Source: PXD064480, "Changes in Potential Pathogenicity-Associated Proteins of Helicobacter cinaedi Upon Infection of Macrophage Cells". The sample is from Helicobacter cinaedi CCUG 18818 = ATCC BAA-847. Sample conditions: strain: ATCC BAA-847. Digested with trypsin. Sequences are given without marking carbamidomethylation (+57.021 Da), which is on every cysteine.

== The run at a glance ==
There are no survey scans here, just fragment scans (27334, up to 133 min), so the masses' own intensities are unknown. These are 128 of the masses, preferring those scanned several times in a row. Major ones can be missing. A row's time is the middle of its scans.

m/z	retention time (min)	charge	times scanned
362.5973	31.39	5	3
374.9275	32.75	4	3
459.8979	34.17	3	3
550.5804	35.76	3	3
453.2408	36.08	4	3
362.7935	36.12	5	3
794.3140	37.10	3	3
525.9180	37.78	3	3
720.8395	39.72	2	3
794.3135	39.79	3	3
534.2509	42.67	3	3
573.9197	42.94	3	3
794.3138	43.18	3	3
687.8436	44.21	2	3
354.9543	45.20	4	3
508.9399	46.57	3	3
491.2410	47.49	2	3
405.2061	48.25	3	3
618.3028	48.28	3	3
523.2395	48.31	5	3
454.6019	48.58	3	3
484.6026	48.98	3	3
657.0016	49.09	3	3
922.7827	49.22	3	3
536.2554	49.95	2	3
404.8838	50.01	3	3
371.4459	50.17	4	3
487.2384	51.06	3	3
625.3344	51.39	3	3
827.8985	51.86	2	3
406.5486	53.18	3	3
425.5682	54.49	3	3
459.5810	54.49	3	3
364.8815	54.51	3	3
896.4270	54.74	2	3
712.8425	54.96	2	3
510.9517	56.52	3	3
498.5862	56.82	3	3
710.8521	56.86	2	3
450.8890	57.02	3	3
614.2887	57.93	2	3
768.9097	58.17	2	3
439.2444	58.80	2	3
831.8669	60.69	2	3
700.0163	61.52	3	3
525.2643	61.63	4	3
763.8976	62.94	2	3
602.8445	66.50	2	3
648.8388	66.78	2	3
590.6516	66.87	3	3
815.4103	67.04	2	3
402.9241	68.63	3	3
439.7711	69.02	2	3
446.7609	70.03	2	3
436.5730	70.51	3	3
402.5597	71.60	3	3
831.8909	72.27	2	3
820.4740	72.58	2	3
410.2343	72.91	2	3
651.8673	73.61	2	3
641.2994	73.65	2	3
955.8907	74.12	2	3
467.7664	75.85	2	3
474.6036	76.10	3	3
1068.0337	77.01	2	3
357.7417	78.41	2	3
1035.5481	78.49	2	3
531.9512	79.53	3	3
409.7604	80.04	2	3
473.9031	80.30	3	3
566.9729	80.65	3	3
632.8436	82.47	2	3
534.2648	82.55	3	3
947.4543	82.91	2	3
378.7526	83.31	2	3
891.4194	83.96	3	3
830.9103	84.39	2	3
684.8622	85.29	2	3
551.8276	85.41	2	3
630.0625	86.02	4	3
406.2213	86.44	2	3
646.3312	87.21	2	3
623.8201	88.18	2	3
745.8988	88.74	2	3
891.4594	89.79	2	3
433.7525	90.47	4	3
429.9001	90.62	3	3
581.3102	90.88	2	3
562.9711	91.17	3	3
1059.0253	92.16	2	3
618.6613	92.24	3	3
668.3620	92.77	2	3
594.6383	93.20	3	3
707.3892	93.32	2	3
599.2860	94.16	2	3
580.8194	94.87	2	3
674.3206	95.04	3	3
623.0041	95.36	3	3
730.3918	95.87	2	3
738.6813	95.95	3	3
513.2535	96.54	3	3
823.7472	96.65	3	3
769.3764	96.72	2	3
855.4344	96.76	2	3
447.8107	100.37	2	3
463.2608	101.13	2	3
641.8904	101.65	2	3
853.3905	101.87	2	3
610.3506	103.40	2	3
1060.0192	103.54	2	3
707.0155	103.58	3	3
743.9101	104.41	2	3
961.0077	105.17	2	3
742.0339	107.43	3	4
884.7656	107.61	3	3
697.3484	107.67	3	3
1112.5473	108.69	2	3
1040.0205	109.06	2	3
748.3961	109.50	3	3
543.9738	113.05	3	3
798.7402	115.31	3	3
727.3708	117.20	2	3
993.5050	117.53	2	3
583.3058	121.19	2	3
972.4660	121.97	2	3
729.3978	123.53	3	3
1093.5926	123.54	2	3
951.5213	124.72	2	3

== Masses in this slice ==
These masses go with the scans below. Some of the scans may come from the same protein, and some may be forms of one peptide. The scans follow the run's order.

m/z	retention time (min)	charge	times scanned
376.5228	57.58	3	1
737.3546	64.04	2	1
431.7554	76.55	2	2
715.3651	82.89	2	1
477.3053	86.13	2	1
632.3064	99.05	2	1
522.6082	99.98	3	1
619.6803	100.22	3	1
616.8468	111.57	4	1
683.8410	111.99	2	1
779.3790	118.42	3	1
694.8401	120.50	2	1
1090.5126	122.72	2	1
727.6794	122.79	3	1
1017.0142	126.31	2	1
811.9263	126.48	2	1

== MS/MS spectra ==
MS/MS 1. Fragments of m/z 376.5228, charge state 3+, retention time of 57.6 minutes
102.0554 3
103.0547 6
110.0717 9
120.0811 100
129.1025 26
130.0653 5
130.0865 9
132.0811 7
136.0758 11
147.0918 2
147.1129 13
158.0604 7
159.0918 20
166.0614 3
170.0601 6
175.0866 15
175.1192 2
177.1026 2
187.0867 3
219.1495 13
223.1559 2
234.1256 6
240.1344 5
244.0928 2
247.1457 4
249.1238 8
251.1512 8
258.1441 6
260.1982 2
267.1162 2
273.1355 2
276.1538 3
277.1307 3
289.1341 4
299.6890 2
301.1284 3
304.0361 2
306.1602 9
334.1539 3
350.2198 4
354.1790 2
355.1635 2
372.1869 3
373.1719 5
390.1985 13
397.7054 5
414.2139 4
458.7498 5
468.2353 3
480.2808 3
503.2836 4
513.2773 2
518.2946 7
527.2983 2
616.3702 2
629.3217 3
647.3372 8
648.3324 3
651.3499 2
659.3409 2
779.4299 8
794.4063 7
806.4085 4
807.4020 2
Top hit: FWFEKNEK (99%)
Protein: HTH lysR-type domain-containing protein (modE, A0AAI8ML13)
Explained peaks: 102.0554: Imm-E, 120.0811: Imm-F, 129.1025: y1-H2O, 130.0865: y1-NH3, 147.1129: y1, 159.0918: Imm-W, 187.0867: y3-NH3²⁺, 244.0928: int NE, 258.1441: y2-H2O, 276.1538: y2, 306.1602: a2, 334.1539: b2, 372.1869: y3-H2O, 373.1719: y3-NH3, 390.1985: y3, 397.7054: y6²⁺, 518.2946: y4, 629.3217: y5-H2O, 647.3372: y5, 794.4063: y6
Looks chimeric with: VLHYLLNEK [z=3] - 350.2198: b3, 503.2836: y4, 616.3702: y5, 779.4299: y6

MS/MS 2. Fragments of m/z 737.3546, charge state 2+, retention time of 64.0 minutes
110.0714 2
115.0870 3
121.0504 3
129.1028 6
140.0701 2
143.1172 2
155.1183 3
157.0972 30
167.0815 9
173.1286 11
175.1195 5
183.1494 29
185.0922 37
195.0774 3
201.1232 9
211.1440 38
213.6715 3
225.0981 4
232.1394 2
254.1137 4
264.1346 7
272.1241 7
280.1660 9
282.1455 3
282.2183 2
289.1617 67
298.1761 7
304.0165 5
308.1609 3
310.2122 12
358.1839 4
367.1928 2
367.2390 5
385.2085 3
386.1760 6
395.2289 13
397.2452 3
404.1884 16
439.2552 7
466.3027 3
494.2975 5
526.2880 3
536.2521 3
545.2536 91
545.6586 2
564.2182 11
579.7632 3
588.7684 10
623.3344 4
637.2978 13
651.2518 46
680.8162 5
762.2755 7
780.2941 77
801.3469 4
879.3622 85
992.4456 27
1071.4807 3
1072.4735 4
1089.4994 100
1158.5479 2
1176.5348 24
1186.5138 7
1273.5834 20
Top hit: LSPSPLVESCN[Deamidated]GGR (99%)
Protein: HTH lysR-type domain-containing protein (modE, A0AAI8ML13)
Explained peaks: 157.0972: int SP-CO, 167.0815: int SP-H2O, 173.1286: a2, 175.1195: y1, 183.1494: int PL-CO, 185.0922: int SP, 201.1232: b2, 211.1440: int PL, 232.1394: y2, 254.1137: int SPS-H2O, 264.1346: int PSP-H2O, 272.1241: int SPS, 280.1660: b3-H2O, 282.1455: int PSP, 289.1617: y3, 298.1761: b3, 310.2122: int PLV, 385.2085: b4, 386.1760: y4-H2O, 395.2289: int PSPL, 397.2452: int SPLV, 404.1884: y4, 439.2552: int PLVE, 494.2975: int PSPLV, 526.2880: int PLVES, 536.2521: y10-H2O²⁺, 545.2536: y10²⁺, 564.2182: y5, 579.7632: y11-H2O²⁺, 588.7684: y11²⁺, 637.2978: y12²⁺, 651.2518: y6, 680.8162: y13²⁺, 780.2941: y7, 879.3622: y8, 992.4456: y9, 1071.4807: y10-H2O, 1072.4735: y10-NH3, 1089.4994: y10, 1176.5348: y11, 1273.5834: y12

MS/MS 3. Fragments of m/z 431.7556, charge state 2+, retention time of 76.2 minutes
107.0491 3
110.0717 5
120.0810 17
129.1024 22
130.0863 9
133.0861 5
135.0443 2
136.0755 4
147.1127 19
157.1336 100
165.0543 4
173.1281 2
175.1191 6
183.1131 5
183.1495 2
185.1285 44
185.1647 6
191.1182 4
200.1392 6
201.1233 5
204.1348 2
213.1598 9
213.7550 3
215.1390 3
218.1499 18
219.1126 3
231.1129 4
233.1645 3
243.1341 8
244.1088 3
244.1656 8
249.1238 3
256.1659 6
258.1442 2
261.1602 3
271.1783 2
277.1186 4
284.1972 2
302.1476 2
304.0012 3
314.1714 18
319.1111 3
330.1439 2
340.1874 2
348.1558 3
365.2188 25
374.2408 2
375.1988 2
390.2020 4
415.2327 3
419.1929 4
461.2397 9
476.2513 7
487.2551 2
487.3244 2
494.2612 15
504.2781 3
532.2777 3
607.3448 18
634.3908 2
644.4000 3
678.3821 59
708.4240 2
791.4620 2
Top hit: ALALEFAK (99%)
Protein: Short-chain dehydrogenase/reductase (HCBAA847_0005, A0AAI8MKJ8)
Explained peaks: 120.0810: Imm-F, 129.1024: y1-H2O, 130.0863: y1-NH3, 147.1127: y1, 157.1336: a2, 185.1285: b2, 191.1182: int FA-CO, 200.1392: y2-H2O, 201.1233: y2-NH3, 215.1390: int LE-CO, 218.1499: y2, 219.1126: int FA, 243.1341: int LE, 249.1238: int EF-CO, 256.1659: b3, 277.1186: int EF, 314.1714: int ALE, 330.1439: int EFA-H2O, 348.1558: int EFA, 365.2188: y3, 390.2020: int LEF, 461.2397: int ALEF, 476.2513: y4-H2O, 494.2612: y4, 607.3448: y5, 678.3821: y6, 791.4620: y7

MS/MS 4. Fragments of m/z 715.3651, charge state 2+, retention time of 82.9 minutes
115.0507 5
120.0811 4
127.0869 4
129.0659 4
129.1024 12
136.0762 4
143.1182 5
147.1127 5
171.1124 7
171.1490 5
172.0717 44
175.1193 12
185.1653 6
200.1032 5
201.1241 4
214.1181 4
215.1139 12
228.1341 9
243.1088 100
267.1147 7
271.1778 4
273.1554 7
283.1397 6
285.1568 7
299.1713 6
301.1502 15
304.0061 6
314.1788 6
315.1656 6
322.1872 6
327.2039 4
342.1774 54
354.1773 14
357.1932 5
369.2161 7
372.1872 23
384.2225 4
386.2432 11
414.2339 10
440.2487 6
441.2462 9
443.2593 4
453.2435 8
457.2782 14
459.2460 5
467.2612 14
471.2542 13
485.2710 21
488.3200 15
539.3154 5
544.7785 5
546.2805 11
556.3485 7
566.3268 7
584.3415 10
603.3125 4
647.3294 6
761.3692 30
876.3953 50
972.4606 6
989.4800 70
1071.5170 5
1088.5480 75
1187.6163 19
Top hit: no confident match

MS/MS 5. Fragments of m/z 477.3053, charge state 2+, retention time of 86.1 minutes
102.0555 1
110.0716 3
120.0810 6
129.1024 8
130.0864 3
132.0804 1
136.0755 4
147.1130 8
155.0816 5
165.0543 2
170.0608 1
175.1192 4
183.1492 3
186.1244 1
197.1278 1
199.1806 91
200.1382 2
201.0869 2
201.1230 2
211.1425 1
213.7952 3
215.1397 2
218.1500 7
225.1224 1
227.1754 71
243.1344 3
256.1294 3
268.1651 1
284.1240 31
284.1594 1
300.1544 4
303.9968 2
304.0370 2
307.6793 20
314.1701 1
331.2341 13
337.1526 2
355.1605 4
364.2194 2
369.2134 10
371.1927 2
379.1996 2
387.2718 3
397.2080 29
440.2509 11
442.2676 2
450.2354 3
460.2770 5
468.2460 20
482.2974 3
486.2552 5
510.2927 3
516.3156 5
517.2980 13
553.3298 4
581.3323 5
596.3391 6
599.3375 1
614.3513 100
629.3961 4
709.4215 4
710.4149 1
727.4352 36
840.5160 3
Top hit: unknown

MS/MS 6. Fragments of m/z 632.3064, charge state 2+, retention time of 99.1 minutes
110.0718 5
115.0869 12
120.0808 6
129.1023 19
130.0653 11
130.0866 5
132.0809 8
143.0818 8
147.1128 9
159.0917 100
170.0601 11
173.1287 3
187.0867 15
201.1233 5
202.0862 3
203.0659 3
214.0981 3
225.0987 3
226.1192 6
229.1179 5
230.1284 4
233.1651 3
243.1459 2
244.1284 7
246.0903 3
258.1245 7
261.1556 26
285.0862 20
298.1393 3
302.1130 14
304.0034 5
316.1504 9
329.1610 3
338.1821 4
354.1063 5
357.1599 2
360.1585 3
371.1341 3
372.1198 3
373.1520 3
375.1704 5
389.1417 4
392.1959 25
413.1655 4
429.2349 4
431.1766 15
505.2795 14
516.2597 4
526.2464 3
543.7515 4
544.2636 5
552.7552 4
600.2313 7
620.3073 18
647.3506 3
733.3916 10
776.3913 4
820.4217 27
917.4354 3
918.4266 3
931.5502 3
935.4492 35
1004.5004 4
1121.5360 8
Top hit: AAWDSIDIMNK (99%)
Protein: HTH lysR-type domain-containing protein (modE, A0AAI8ML13)
Explained peaks: 115.0869: a2, 129.1023: y1-H2O, 130.0866: y1-NH3, 143.0818: b2, 147.1128: y1, 159.0917: Imm-W, 173.1287: int SI-CO, 201.1233: int SI, 203.0659: int DS, 229.1179: int ID, 230.1284: int AW-CO, 243.1459: y2-H2O, 244.1284: y2-NH3, 246.0903: int MN, 258.1245: int AW, 261.1556: y2, 298.1393: int DSI-H2O, 302.1130: int WD, 316.1504: int DSI, 329.1610: b3, 360.1585: int DIM, 373.1520: int AWD, 375.1704: y3-NH3, 392.1959: y3, 429.2349: int SIDI, 431.1766: int DSID, 505.2795: y4, 552.7552: y9-NH3²⁺, 620.3073: y5, 733.3916: y6, 820.4217: y7, 917.4354: y8-H2O, 918.4266: y8-NH3, 935.4492: y8, 1121.5360: y9

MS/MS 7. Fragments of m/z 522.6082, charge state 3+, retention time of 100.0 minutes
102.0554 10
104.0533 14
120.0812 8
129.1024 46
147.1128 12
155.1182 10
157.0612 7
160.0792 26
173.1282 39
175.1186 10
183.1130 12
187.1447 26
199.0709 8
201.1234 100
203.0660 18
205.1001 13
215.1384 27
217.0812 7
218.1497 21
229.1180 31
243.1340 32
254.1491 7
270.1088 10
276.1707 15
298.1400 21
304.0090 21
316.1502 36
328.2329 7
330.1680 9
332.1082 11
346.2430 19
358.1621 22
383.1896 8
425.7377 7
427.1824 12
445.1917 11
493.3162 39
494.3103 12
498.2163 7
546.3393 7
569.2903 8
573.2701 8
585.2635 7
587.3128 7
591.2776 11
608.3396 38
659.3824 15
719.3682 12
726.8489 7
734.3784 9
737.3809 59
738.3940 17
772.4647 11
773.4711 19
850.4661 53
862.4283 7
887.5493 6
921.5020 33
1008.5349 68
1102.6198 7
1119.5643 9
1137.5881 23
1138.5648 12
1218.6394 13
Top hit: LSDLESALEDFKAK (99%)
Protein: HTH lysR-type domain-containing protein (modE, A0AAI8ML13)
Explained peaks: 102.0554: Imm-E, 120.0812: Imm-F, 129.1024: y1-H2O, 147.1128: y1, 173.1282: a2, 183.1130: b2-H2O, 199.0709: int ES-H2O, 201.1234: b2, 203.0660: int SD, 215.1384: int LE-CO, 217.0812: int ES, 218.1497: y2, 229.1180: int DL, 243.1340: int LE, 276.1707: int FK, 298.1400: b3-H2O, 316.1502: b3, 328.2329: y3-H2O, 330.1680: int LES, 346.2430: y3, 358.1621: int DLE, 425.7377: y7²⁺, 445.1917: int SDLE, 493.3162: y4, 569.2903: y10²⁺, 608.3396: y5, 719.3682: y6-H2O, 737.3809: y6, 850.4661: y7, 921.5020: y8, 1008.5349: y9, 1119.5643: y10-H2O

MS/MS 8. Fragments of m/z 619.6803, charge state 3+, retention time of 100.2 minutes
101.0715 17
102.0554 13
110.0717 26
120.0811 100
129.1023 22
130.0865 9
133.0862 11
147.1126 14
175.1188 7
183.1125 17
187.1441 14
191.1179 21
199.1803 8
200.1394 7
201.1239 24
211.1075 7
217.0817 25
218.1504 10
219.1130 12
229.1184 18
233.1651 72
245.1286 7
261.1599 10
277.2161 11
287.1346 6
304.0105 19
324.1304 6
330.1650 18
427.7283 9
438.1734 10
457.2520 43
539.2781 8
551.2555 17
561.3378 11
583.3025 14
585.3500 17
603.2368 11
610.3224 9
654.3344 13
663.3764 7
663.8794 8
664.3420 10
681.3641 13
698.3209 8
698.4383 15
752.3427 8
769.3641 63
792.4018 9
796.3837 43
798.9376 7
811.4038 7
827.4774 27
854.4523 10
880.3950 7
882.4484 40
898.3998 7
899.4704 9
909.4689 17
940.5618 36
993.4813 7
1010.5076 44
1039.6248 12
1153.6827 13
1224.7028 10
Top hit: unknown

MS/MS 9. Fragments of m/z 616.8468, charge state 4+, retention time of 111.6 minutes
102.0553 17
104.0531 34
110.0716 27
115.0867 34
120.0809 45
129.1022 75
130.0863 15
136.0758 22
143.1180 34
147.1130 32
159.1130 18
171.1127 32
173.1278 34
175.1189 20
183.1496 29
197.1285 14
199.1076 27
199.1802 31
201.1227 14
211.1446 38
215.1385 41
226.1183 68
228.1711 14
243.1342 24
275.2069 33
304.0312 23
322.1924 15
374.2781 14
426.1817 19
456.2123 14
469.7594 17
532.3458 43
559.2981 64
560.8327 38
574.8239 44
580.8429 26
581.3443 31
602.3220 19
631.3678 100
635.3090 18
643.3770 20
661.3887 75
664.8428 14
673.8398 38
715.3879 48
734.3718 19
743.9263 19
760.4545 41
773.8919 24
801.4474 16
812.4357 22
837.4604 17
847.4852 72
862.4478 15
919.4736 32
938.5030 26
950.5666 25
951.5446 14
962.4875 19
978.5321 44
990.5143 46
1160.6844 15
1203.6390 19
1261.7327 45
Top hit: TPLTQFIHPLIPQMSVESAVKK (99%)
Protein: Short-chain dehydrogenase/reductase (HCBAA847_0005, A0AAI8MKJ8)
Explained peaks: 102.0553: Imm-E, 104.0531: Imm-M, 110.0716: Imm-H, 120.0809: Imm-F, 129.1022: y1-H2O, 130.0863: y1-NH3, 147.1130: y1, 171.1127: a2, 183.1496: int PL-CO, 197.1285: int LT-H2O, 199.1076: b2, 211.1446: int PL, 215.1385: int LT, 226.1183: int PQ, 228.1711: int VK, 275.2069: y2, 322.1924: y6-H2O²⁺, 374.2781: y3, 469.7594: b8²⁺, 532.3458: y5, 574.8239: b10²⁺, 602.3220: y11²⁺, 631.3678: b11²⁺, 643.3770: y6-H2O, 661.3887: y6, 743.9263: b13²⁺, 760.4545: y7, 801.4474: b7, 847.4852: y8, 938.5030: b8, 978.5321: y9, 1203.6390: y11, 1261.7327: b11

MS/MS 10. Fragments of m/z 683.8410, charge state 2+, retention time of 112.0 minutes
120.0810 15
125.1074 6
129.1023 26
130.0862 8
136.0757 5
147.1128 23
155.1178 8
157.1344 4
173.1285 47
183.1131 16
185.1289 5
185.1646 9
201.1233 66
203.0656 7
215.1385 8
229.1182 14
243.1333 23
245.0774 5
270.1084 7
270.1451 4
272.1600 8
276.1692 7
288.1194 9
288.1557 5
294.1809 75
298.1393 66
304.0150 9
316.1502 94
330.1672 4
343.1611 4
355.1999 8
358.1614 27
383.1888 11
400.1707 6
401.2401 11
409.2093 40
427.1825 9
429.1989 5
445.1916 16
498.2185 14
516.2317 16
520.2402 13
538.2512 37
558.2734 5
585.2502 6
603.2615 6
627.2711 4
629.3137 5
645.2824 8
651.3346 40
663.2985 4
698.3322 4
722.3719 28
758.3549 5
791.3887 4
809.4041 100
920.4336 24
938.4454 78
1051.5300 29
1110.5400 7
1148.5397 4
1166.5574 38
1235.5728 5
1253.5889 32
Compared with scan 7, this peptide measures about 199.14 Da lighter. Recurring here: scan 7's b2, b3 and y1. Moved by the same mass: that scan's y4 to 294.1809 (y2 here), y5 to 409.2093 (y3 here), y6 to 538.2512 (y4 here), y7 to 651.3346 (y5 here), y8 to 722.3719 (y6 here).
Top hit: LSDLESALEDFK (99%)
Protein: HTH lysR-type domain-containing protein (modE, A0AAI8ML13)
Explained peaks: 120.0810: Imm-F, 129.1023: y1-H2O, 130.0862: y1-NH3, 147.1128: y1, 157.1344: int AL-CO, 173.1285: a2, 183.1131: b2-H2O, 185.1289: int AL, 201.1233: b2, 203.0656: int SD, 215.1385: int LE-CO, 229.1182: int DL, 243.1333: int LE, 245.0774: int ED, 270.1084: int ESA-H2O, 272.1600: int SAL, 276.1692: y2-H2O, 288.1194: int ESA, 288.1557: a3, 294.1809: y2, 298.1393: b3-H2O, 316.1502: b3, 330.1672: int LES, 358.1614: int DLE, 409.2093: y3, 429.1989: int ALED, 445.1916: int SDLE, 520.2402: y4-H2O, 538.2512: y4, 558.2734: b5, 651.3346: y5, 698.3322: b7-H2O, 722.3719: y6, 791.3887: y7-H2O, 809.4041: y7, 920.4336: y8-H2O, 938.4454: y8, 1051.5300: y9, 1148.5397: y10-H2O, 1166.5574: y10, 1235.5728: y11-H2O, 1253.5889: y11

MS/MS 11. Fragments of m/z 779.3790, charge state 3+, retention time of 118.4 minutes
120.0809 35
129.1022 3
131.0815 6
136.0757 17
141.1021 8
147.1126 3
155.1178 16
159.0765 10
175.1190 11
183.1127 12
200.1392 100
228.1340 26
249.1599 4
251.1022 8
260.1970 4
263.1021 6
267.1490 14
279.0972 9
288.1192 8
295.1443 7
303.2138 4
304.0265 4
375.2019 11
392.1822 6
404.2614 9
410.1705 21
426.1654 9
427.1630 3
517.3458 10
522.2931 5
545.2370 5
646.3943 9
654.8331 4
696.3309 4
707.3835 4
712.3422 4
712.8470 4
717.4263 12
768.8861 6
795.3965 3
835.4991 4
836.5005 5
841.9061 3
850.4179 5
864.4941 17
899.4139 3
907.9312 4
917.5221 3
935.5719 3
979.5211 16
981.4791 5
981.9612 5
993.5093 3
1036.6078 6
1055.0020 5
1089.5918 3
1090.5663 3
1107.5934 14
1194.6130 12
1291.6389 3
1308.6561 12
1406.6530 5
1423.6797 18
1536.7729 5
Top hit: NIFFDYLDNSQDFAELTKR (99%)
Protein: HTH lysR-type domain-containing protein (modE, A0AAI8ML13)
Explained peaks: 120.0809: Imm-F, 136.0757: Imm-Y, 175.1190: y1, 200.1392: a2, 228.1340: b2, 251.1022: int DY-CO, 263.1021: int FD, 267.1490: int FF-CO, 279.0972: int DY, 295.1443: int FF, 303.2138: y2, 375.2019: b3, 392.1822: int DYL, 404.2614: y3, 410.1705: int FFD, 426.1654: int FDY, 517.3458: y4, 646.3943: y5, 654.8331: y11²⁺, 712.3422: y12²⁺, 712.8470: y12²⁺ M+1, 717.4263: y6, 768.8861: y13²⁺, 841.9061: y14-NH3²⁺, 850.4179: y14²⁺, 864.4941: y7, 899.4139: y15-NH3²⁺, 907.9312: y15²⁺, 979.5211: y8, 1055.0020: y17²⁺, 1194.6130: y10, 1291.6389: y11-NH3, 1308.6561: y11, 1406.6530: y12-NH3, 1423.6797: y12, 1536.7729: y13

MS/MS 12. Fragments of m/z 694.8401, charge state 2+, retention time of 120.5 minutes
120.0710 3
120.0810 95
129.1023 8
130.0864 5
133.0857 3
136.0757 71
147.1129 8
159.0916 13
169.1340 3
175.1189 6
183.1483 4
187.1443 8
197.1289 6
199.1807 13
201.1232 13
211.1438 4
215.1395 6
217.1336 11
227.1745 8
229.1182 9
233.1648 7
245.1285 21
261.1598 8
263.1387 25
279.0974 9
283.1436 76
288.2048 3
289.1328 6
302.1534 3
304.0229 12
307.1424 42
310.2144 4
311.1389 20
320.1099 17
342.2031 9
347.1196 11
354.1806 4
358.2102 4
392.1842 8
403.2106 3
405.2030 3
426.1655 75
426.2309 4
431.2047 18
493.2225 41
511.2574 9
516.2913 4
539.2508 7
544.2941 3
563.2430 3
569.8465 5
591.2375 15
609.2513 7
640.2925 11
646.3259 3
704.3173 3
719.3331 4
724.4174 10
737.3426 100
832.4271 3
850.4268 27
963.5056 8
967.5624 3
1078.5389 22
Top hit: FYDILPFWCK (99%)
Protein: Short-chain dehydrogenase/reductase (HCBAA847_0005, A0AAI8MKJ8)
Explained peaks: 120.0810: Imm-F, 129.1023: y1-H2O, 130.0864: y1-NH3, 136.0757: Imm-Y, 147.1129: y1, 159.0916: Imm-W, 183.1483: int LP-CO, 199.1807: int IL-CO, 201.1232: int DI-CO, 211.1438: int LP, 217.1336: int PF-CO, 227.1745: int IL, 229.1182: int DI, 245.1285: int PF, 279.0974: int YD, 283.1436: a2, 289.1328: y2-H2O, 307.1424: y2, 311.1389: b2, 342.2031: int DIL, 347.1196: int WC, 358.2102: int LPF, 392.1842: int YDI, 426.1655: b3, 431.2047: int PFW, 493.2225: y3, 511.2574: a4, 539.2508: b4, 544.2941: int LPFW, 591.2375: int PFWC, 640.2925: y4, 737.3426: y5, 850.4268: y6, 963.5056: y7, 1078.5389: y8

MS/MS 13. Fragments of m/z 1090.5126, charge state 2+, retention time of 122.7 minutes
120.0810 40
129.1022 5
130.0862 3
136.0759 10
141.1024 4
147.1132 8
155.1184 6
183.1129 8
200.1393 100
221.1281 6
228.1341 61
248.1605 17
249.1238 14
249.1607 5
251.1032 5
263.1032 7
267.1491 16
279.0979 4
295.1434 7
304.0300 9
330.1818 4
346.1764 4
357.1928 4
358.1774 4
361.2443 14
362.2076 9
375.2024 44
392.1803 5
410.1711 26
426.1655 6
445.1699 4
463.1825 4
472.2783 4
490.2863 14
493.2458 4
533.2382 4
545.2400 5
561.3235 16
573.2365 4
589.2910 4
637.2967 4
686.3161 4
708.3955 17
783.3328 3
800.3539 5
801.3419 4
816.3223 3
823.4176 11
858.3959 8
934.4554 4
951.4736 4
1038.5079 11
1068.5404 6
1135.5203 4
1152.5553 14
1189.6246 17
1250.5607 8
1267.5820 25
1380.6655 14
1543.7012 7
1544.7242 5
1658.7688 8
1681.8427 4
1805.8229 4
Compared with scan 11, this peptide measures about 156.10 Da lighter. Recurring here: scan 11's b2 and b3. Shifted by that mass: that scan's y2 to 147.1132 (y1 here), y3 to 248.1605 (y2 here), y4 to 361.2443 (y3 here), y5 to 490.2863 (y4 here), y6 to 561.3235 (y5 here).
Top hit: NIFFDYLDNSQDFAELTK (99%)
Protein: HTH lysR-type domain-containing protein (modE, A0AAI8ML13)
Explained peaks: 120.0810: Imm-F, 129.1022: y1-H2O, 130.0862: y1-NH3, 136.0759: Imm-Y, 147.1132: y1, 200.1393: a2, 228.1341: b2, 248.1605: y2, 251.1032: int DY-CO, 263.1032: int FD, 267.1491: int FF-CO, 279.0979: int DY, 295.1434: int FF, 357.1928: b3-H2O, 358.1774: b3-NH3, 361.2443: y3, 375.2024: b3, 392.1803: int DYL, 410.1711: int FFD, 426.1655: int FDY, 445.1699: int DNSQ, 463.1825: int DFAE, 472.2783: y4-H2O, 490.2863: y4, 561.3235: y5, 573.2365: int FFDY, 637.2967: b5, 708.3955: y6, 783.3328: b6-NH3, 800.3539: b6, 823.4176: y7, 934.4554: y8-NH3, 951.4736: y8, 1038.5079: y9, 1135.5203: y10-NH3, 1152.5553: y10, 1250.5607: y11-NH3, 1267.5820: y11, 1380.6655: y12, 1658.7688: y14, 1805.8229: y15

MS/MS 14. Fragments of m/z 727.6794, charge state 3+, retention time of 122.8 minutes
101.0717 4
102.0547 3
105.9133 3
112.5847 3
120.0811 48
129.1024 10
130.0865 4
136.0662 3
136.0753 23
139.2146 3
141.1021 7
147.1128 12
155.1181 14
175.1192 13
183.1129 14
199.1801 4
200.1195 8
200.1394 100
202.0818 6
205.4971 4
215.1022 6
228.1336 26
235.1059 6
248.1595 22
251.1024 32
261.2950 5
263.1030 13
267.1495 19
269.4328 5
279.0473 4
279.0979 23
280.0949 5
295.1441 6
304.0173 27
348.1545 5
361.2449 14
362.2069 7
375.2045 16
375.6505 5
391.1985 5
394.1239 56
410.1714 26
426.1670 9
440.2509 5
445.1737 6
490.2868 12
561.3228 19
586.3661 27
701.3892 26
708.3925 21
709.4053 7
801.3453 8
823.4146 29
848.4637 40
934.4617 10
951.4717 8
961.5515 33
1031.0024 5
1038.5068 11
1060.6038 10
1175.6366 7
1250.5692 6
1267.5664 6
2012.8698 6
Top hit: NIFFDYLDNSQDFAELTK isolated at M+1 (99%)
Protein: HTH lysR-type domain-containing protein (modE, A0AAI8ML13)
Explained peaks: 101.0717: Imm-Q, 102.0547: Imm-E, 120.0811: Imm-F, 129.1024: y1-H2O, 130.0865: y1-NH3, 136.0753: Imm-Y, 147.1128: y1, 200.1394: a2, 202.0818: int NS, 228.1336: b2, 235.1059: int FD-CO, 248.1595: y2, 251.1024: int DY-CO, 263.1030: int FD, 267.1495: int FF-CO, 279.0979: int DY, 295.1441: int FF, 348.1545: int FAE, 361.2449: y3, 375.2045: b3, 410.1714: int FFD, 426.1670: int FDY, 490.2868: y4, 561.3228: y5, 708.3925: y6, 823.4146: y7, 934.4617: y8-NH3, 951.4717: y8, 1038.5068: y9, 1250.5692: y11-NH3, 1267.5664: y11

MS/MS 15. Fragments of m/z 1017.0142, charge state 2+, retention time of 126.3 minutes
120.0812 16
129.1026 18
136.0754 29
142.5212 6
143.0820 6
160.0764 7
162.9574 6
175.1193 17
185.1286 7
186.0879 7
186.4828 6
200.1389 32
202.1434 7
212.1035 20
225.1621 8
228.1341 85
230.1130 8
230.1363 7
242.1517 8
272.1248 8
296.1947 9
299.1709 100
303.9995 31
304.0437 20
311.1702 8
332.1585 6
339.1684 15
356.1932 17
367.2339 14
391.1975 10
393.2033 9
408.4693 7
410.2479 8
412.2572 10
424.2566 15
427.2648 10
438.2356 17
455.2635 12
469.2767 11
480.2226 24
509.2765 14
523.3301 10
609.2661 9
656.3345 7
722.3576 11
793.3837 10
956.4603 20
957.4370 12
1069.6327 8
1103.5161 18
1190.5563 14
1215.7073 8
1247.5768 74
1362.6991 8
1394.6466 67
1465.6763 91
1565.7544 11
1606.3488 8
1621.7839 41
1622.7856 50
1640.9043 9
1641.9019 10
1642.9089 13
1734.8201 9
Top hit: INALGVAFGSFYALESMSR (99%)
Protein: Short-chain dehydrogenase/reductase (HCBAA847_0005, A0AAI8MKJ8)
Explained peaks: 120.0812: Imm-F, 136.0754: Imm-Y, 175.1193: y1, 185.1286: int AL, 186.0879: int NA, 200.1389: a2, 228.1341: b2, 242.1517: int ALG, 299.1709: b3, 356.1932: int NALG, 412.2572: b4, 469.2767: b5, 480.2226: y4, 609.2661: y5, 722.3576: y6, 793.3837: y7, 956.4603: y8, 1103.5161: y9, 1190.5563: y10, 1247.5768: y11, 1394.6466: y12, 1465.6763: y13, 1621.7839: y15, 1622.7856: y15 M+1, 1734.8201: y16

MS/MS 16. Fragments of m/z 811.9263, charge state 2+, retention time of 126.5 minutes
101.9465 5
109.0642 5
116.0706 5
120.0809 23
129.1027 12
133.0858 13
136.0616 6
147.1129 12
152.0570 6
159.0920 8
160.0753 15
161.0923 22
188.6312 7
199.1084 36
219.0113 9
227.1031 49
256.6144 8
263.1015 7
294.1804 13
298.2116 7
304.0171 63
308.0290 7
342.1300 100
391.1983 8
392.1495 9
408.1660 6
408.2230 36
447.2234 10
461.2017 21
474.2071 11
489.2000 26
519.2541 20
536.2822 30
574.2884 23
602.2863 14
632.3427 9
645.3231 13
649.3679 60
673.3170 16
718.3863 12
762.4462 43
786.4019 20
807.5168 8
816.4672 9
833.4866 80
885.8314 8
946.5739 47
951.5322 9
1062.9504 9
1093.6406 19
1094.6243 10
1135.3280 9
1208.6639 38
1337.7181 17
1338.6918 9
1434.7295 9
Top hit: TSPEDFLAILQNFK (99%)
Protein: Ferritin-like domain-containing protein (HCBAA847_0560, A0AAI8MHX4)
Explained peaks: 120.0809: Imm-F, 129.1027: y1-H2O, 147.1129: y1, 161.0923: a2, 199.1084: int PE-CO, 227.1031: int PE, 263.1015: int DF, 294.1804: y2, 298.2116: int LAI, 342.1300: int PED, 391.1983: y3-NH3, 408.2230: y3, 447.2234: int DFLA, 489.2000: int PEDF, 519.2541: y4-NH3, 536.2822: y4, 632.3427: y5-NH3, 649.3679: y5, 673.3170: int PEDFLA, 762.4462: y6, 816.4672: y7-NH3, 833.4866: y7, 946.5739: y8, 1093.6406: y9, 1208.6639: y10, 1337.7181: y11

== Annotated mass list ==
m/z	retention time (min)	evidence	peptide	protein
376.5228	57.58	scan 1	FWFEKNEK	modE
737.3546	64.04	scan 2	LSPSPLVESCN[Deamidated]GGR	modE
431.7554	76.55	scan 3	ALALEFAK	Short-chain dehydrogenase/reductase (A0AAI8MKJ8)
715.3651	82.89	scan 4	unknown	-
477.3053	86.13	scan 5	unknown	-
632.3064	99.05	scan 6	AAWDSIDIMNK	modE
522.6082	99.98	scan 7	LSDLESALEDFKAK	modE
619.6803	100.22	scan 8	unknown	-
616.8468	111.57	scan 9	TPLTQFIHPLIPQMSVESAVKK	Short-chain dehydrogenase/reductase (A0AAI8MKJ8)
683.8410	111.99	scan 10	LSDLESALEDFK	modE
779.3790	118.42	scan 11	NIFFDYLDNSQDFAELTKR	modE
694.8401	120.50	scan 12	FYDILPFWCK	Short-chain dehydrogenase/reductase (A0AAI8MKJ8)
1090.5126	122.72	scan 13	NIFFDYLDNSQDFAELTK	modE
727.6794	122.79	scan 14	NIFFDYLDNSQDFAELTK isolated at M+1	modE
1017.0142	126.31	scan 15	INALGVAFGSFYALESMSR	Short-chain dehydrogenase/reductase (A0AAI8MKJ8)
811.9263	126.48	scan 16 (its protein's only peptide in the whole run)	TSPEDFLAILQNFK	Ferritin-like domain-containing protein (A0AAI8MHX4) (rests on one peptide)

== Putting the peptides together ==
- Scans 1, 2, 6, 7, 10, 11, 13 and 14: 7 peptides of HTH lysR-type domain-containing protein (modE, A0AAI8ML13). These scans cover residues 7-14, 47-71 and 97-129 of its 129 residues.
- Scans 3, 9, 12 and 15: 4 peptides of Short-chain dehydrogenase/reductase (HCBAA847_0005, A0AAI8MKJ8). These scans cover residues 27-34, 118-136, 198-219 and 243-252 of its 265 residues.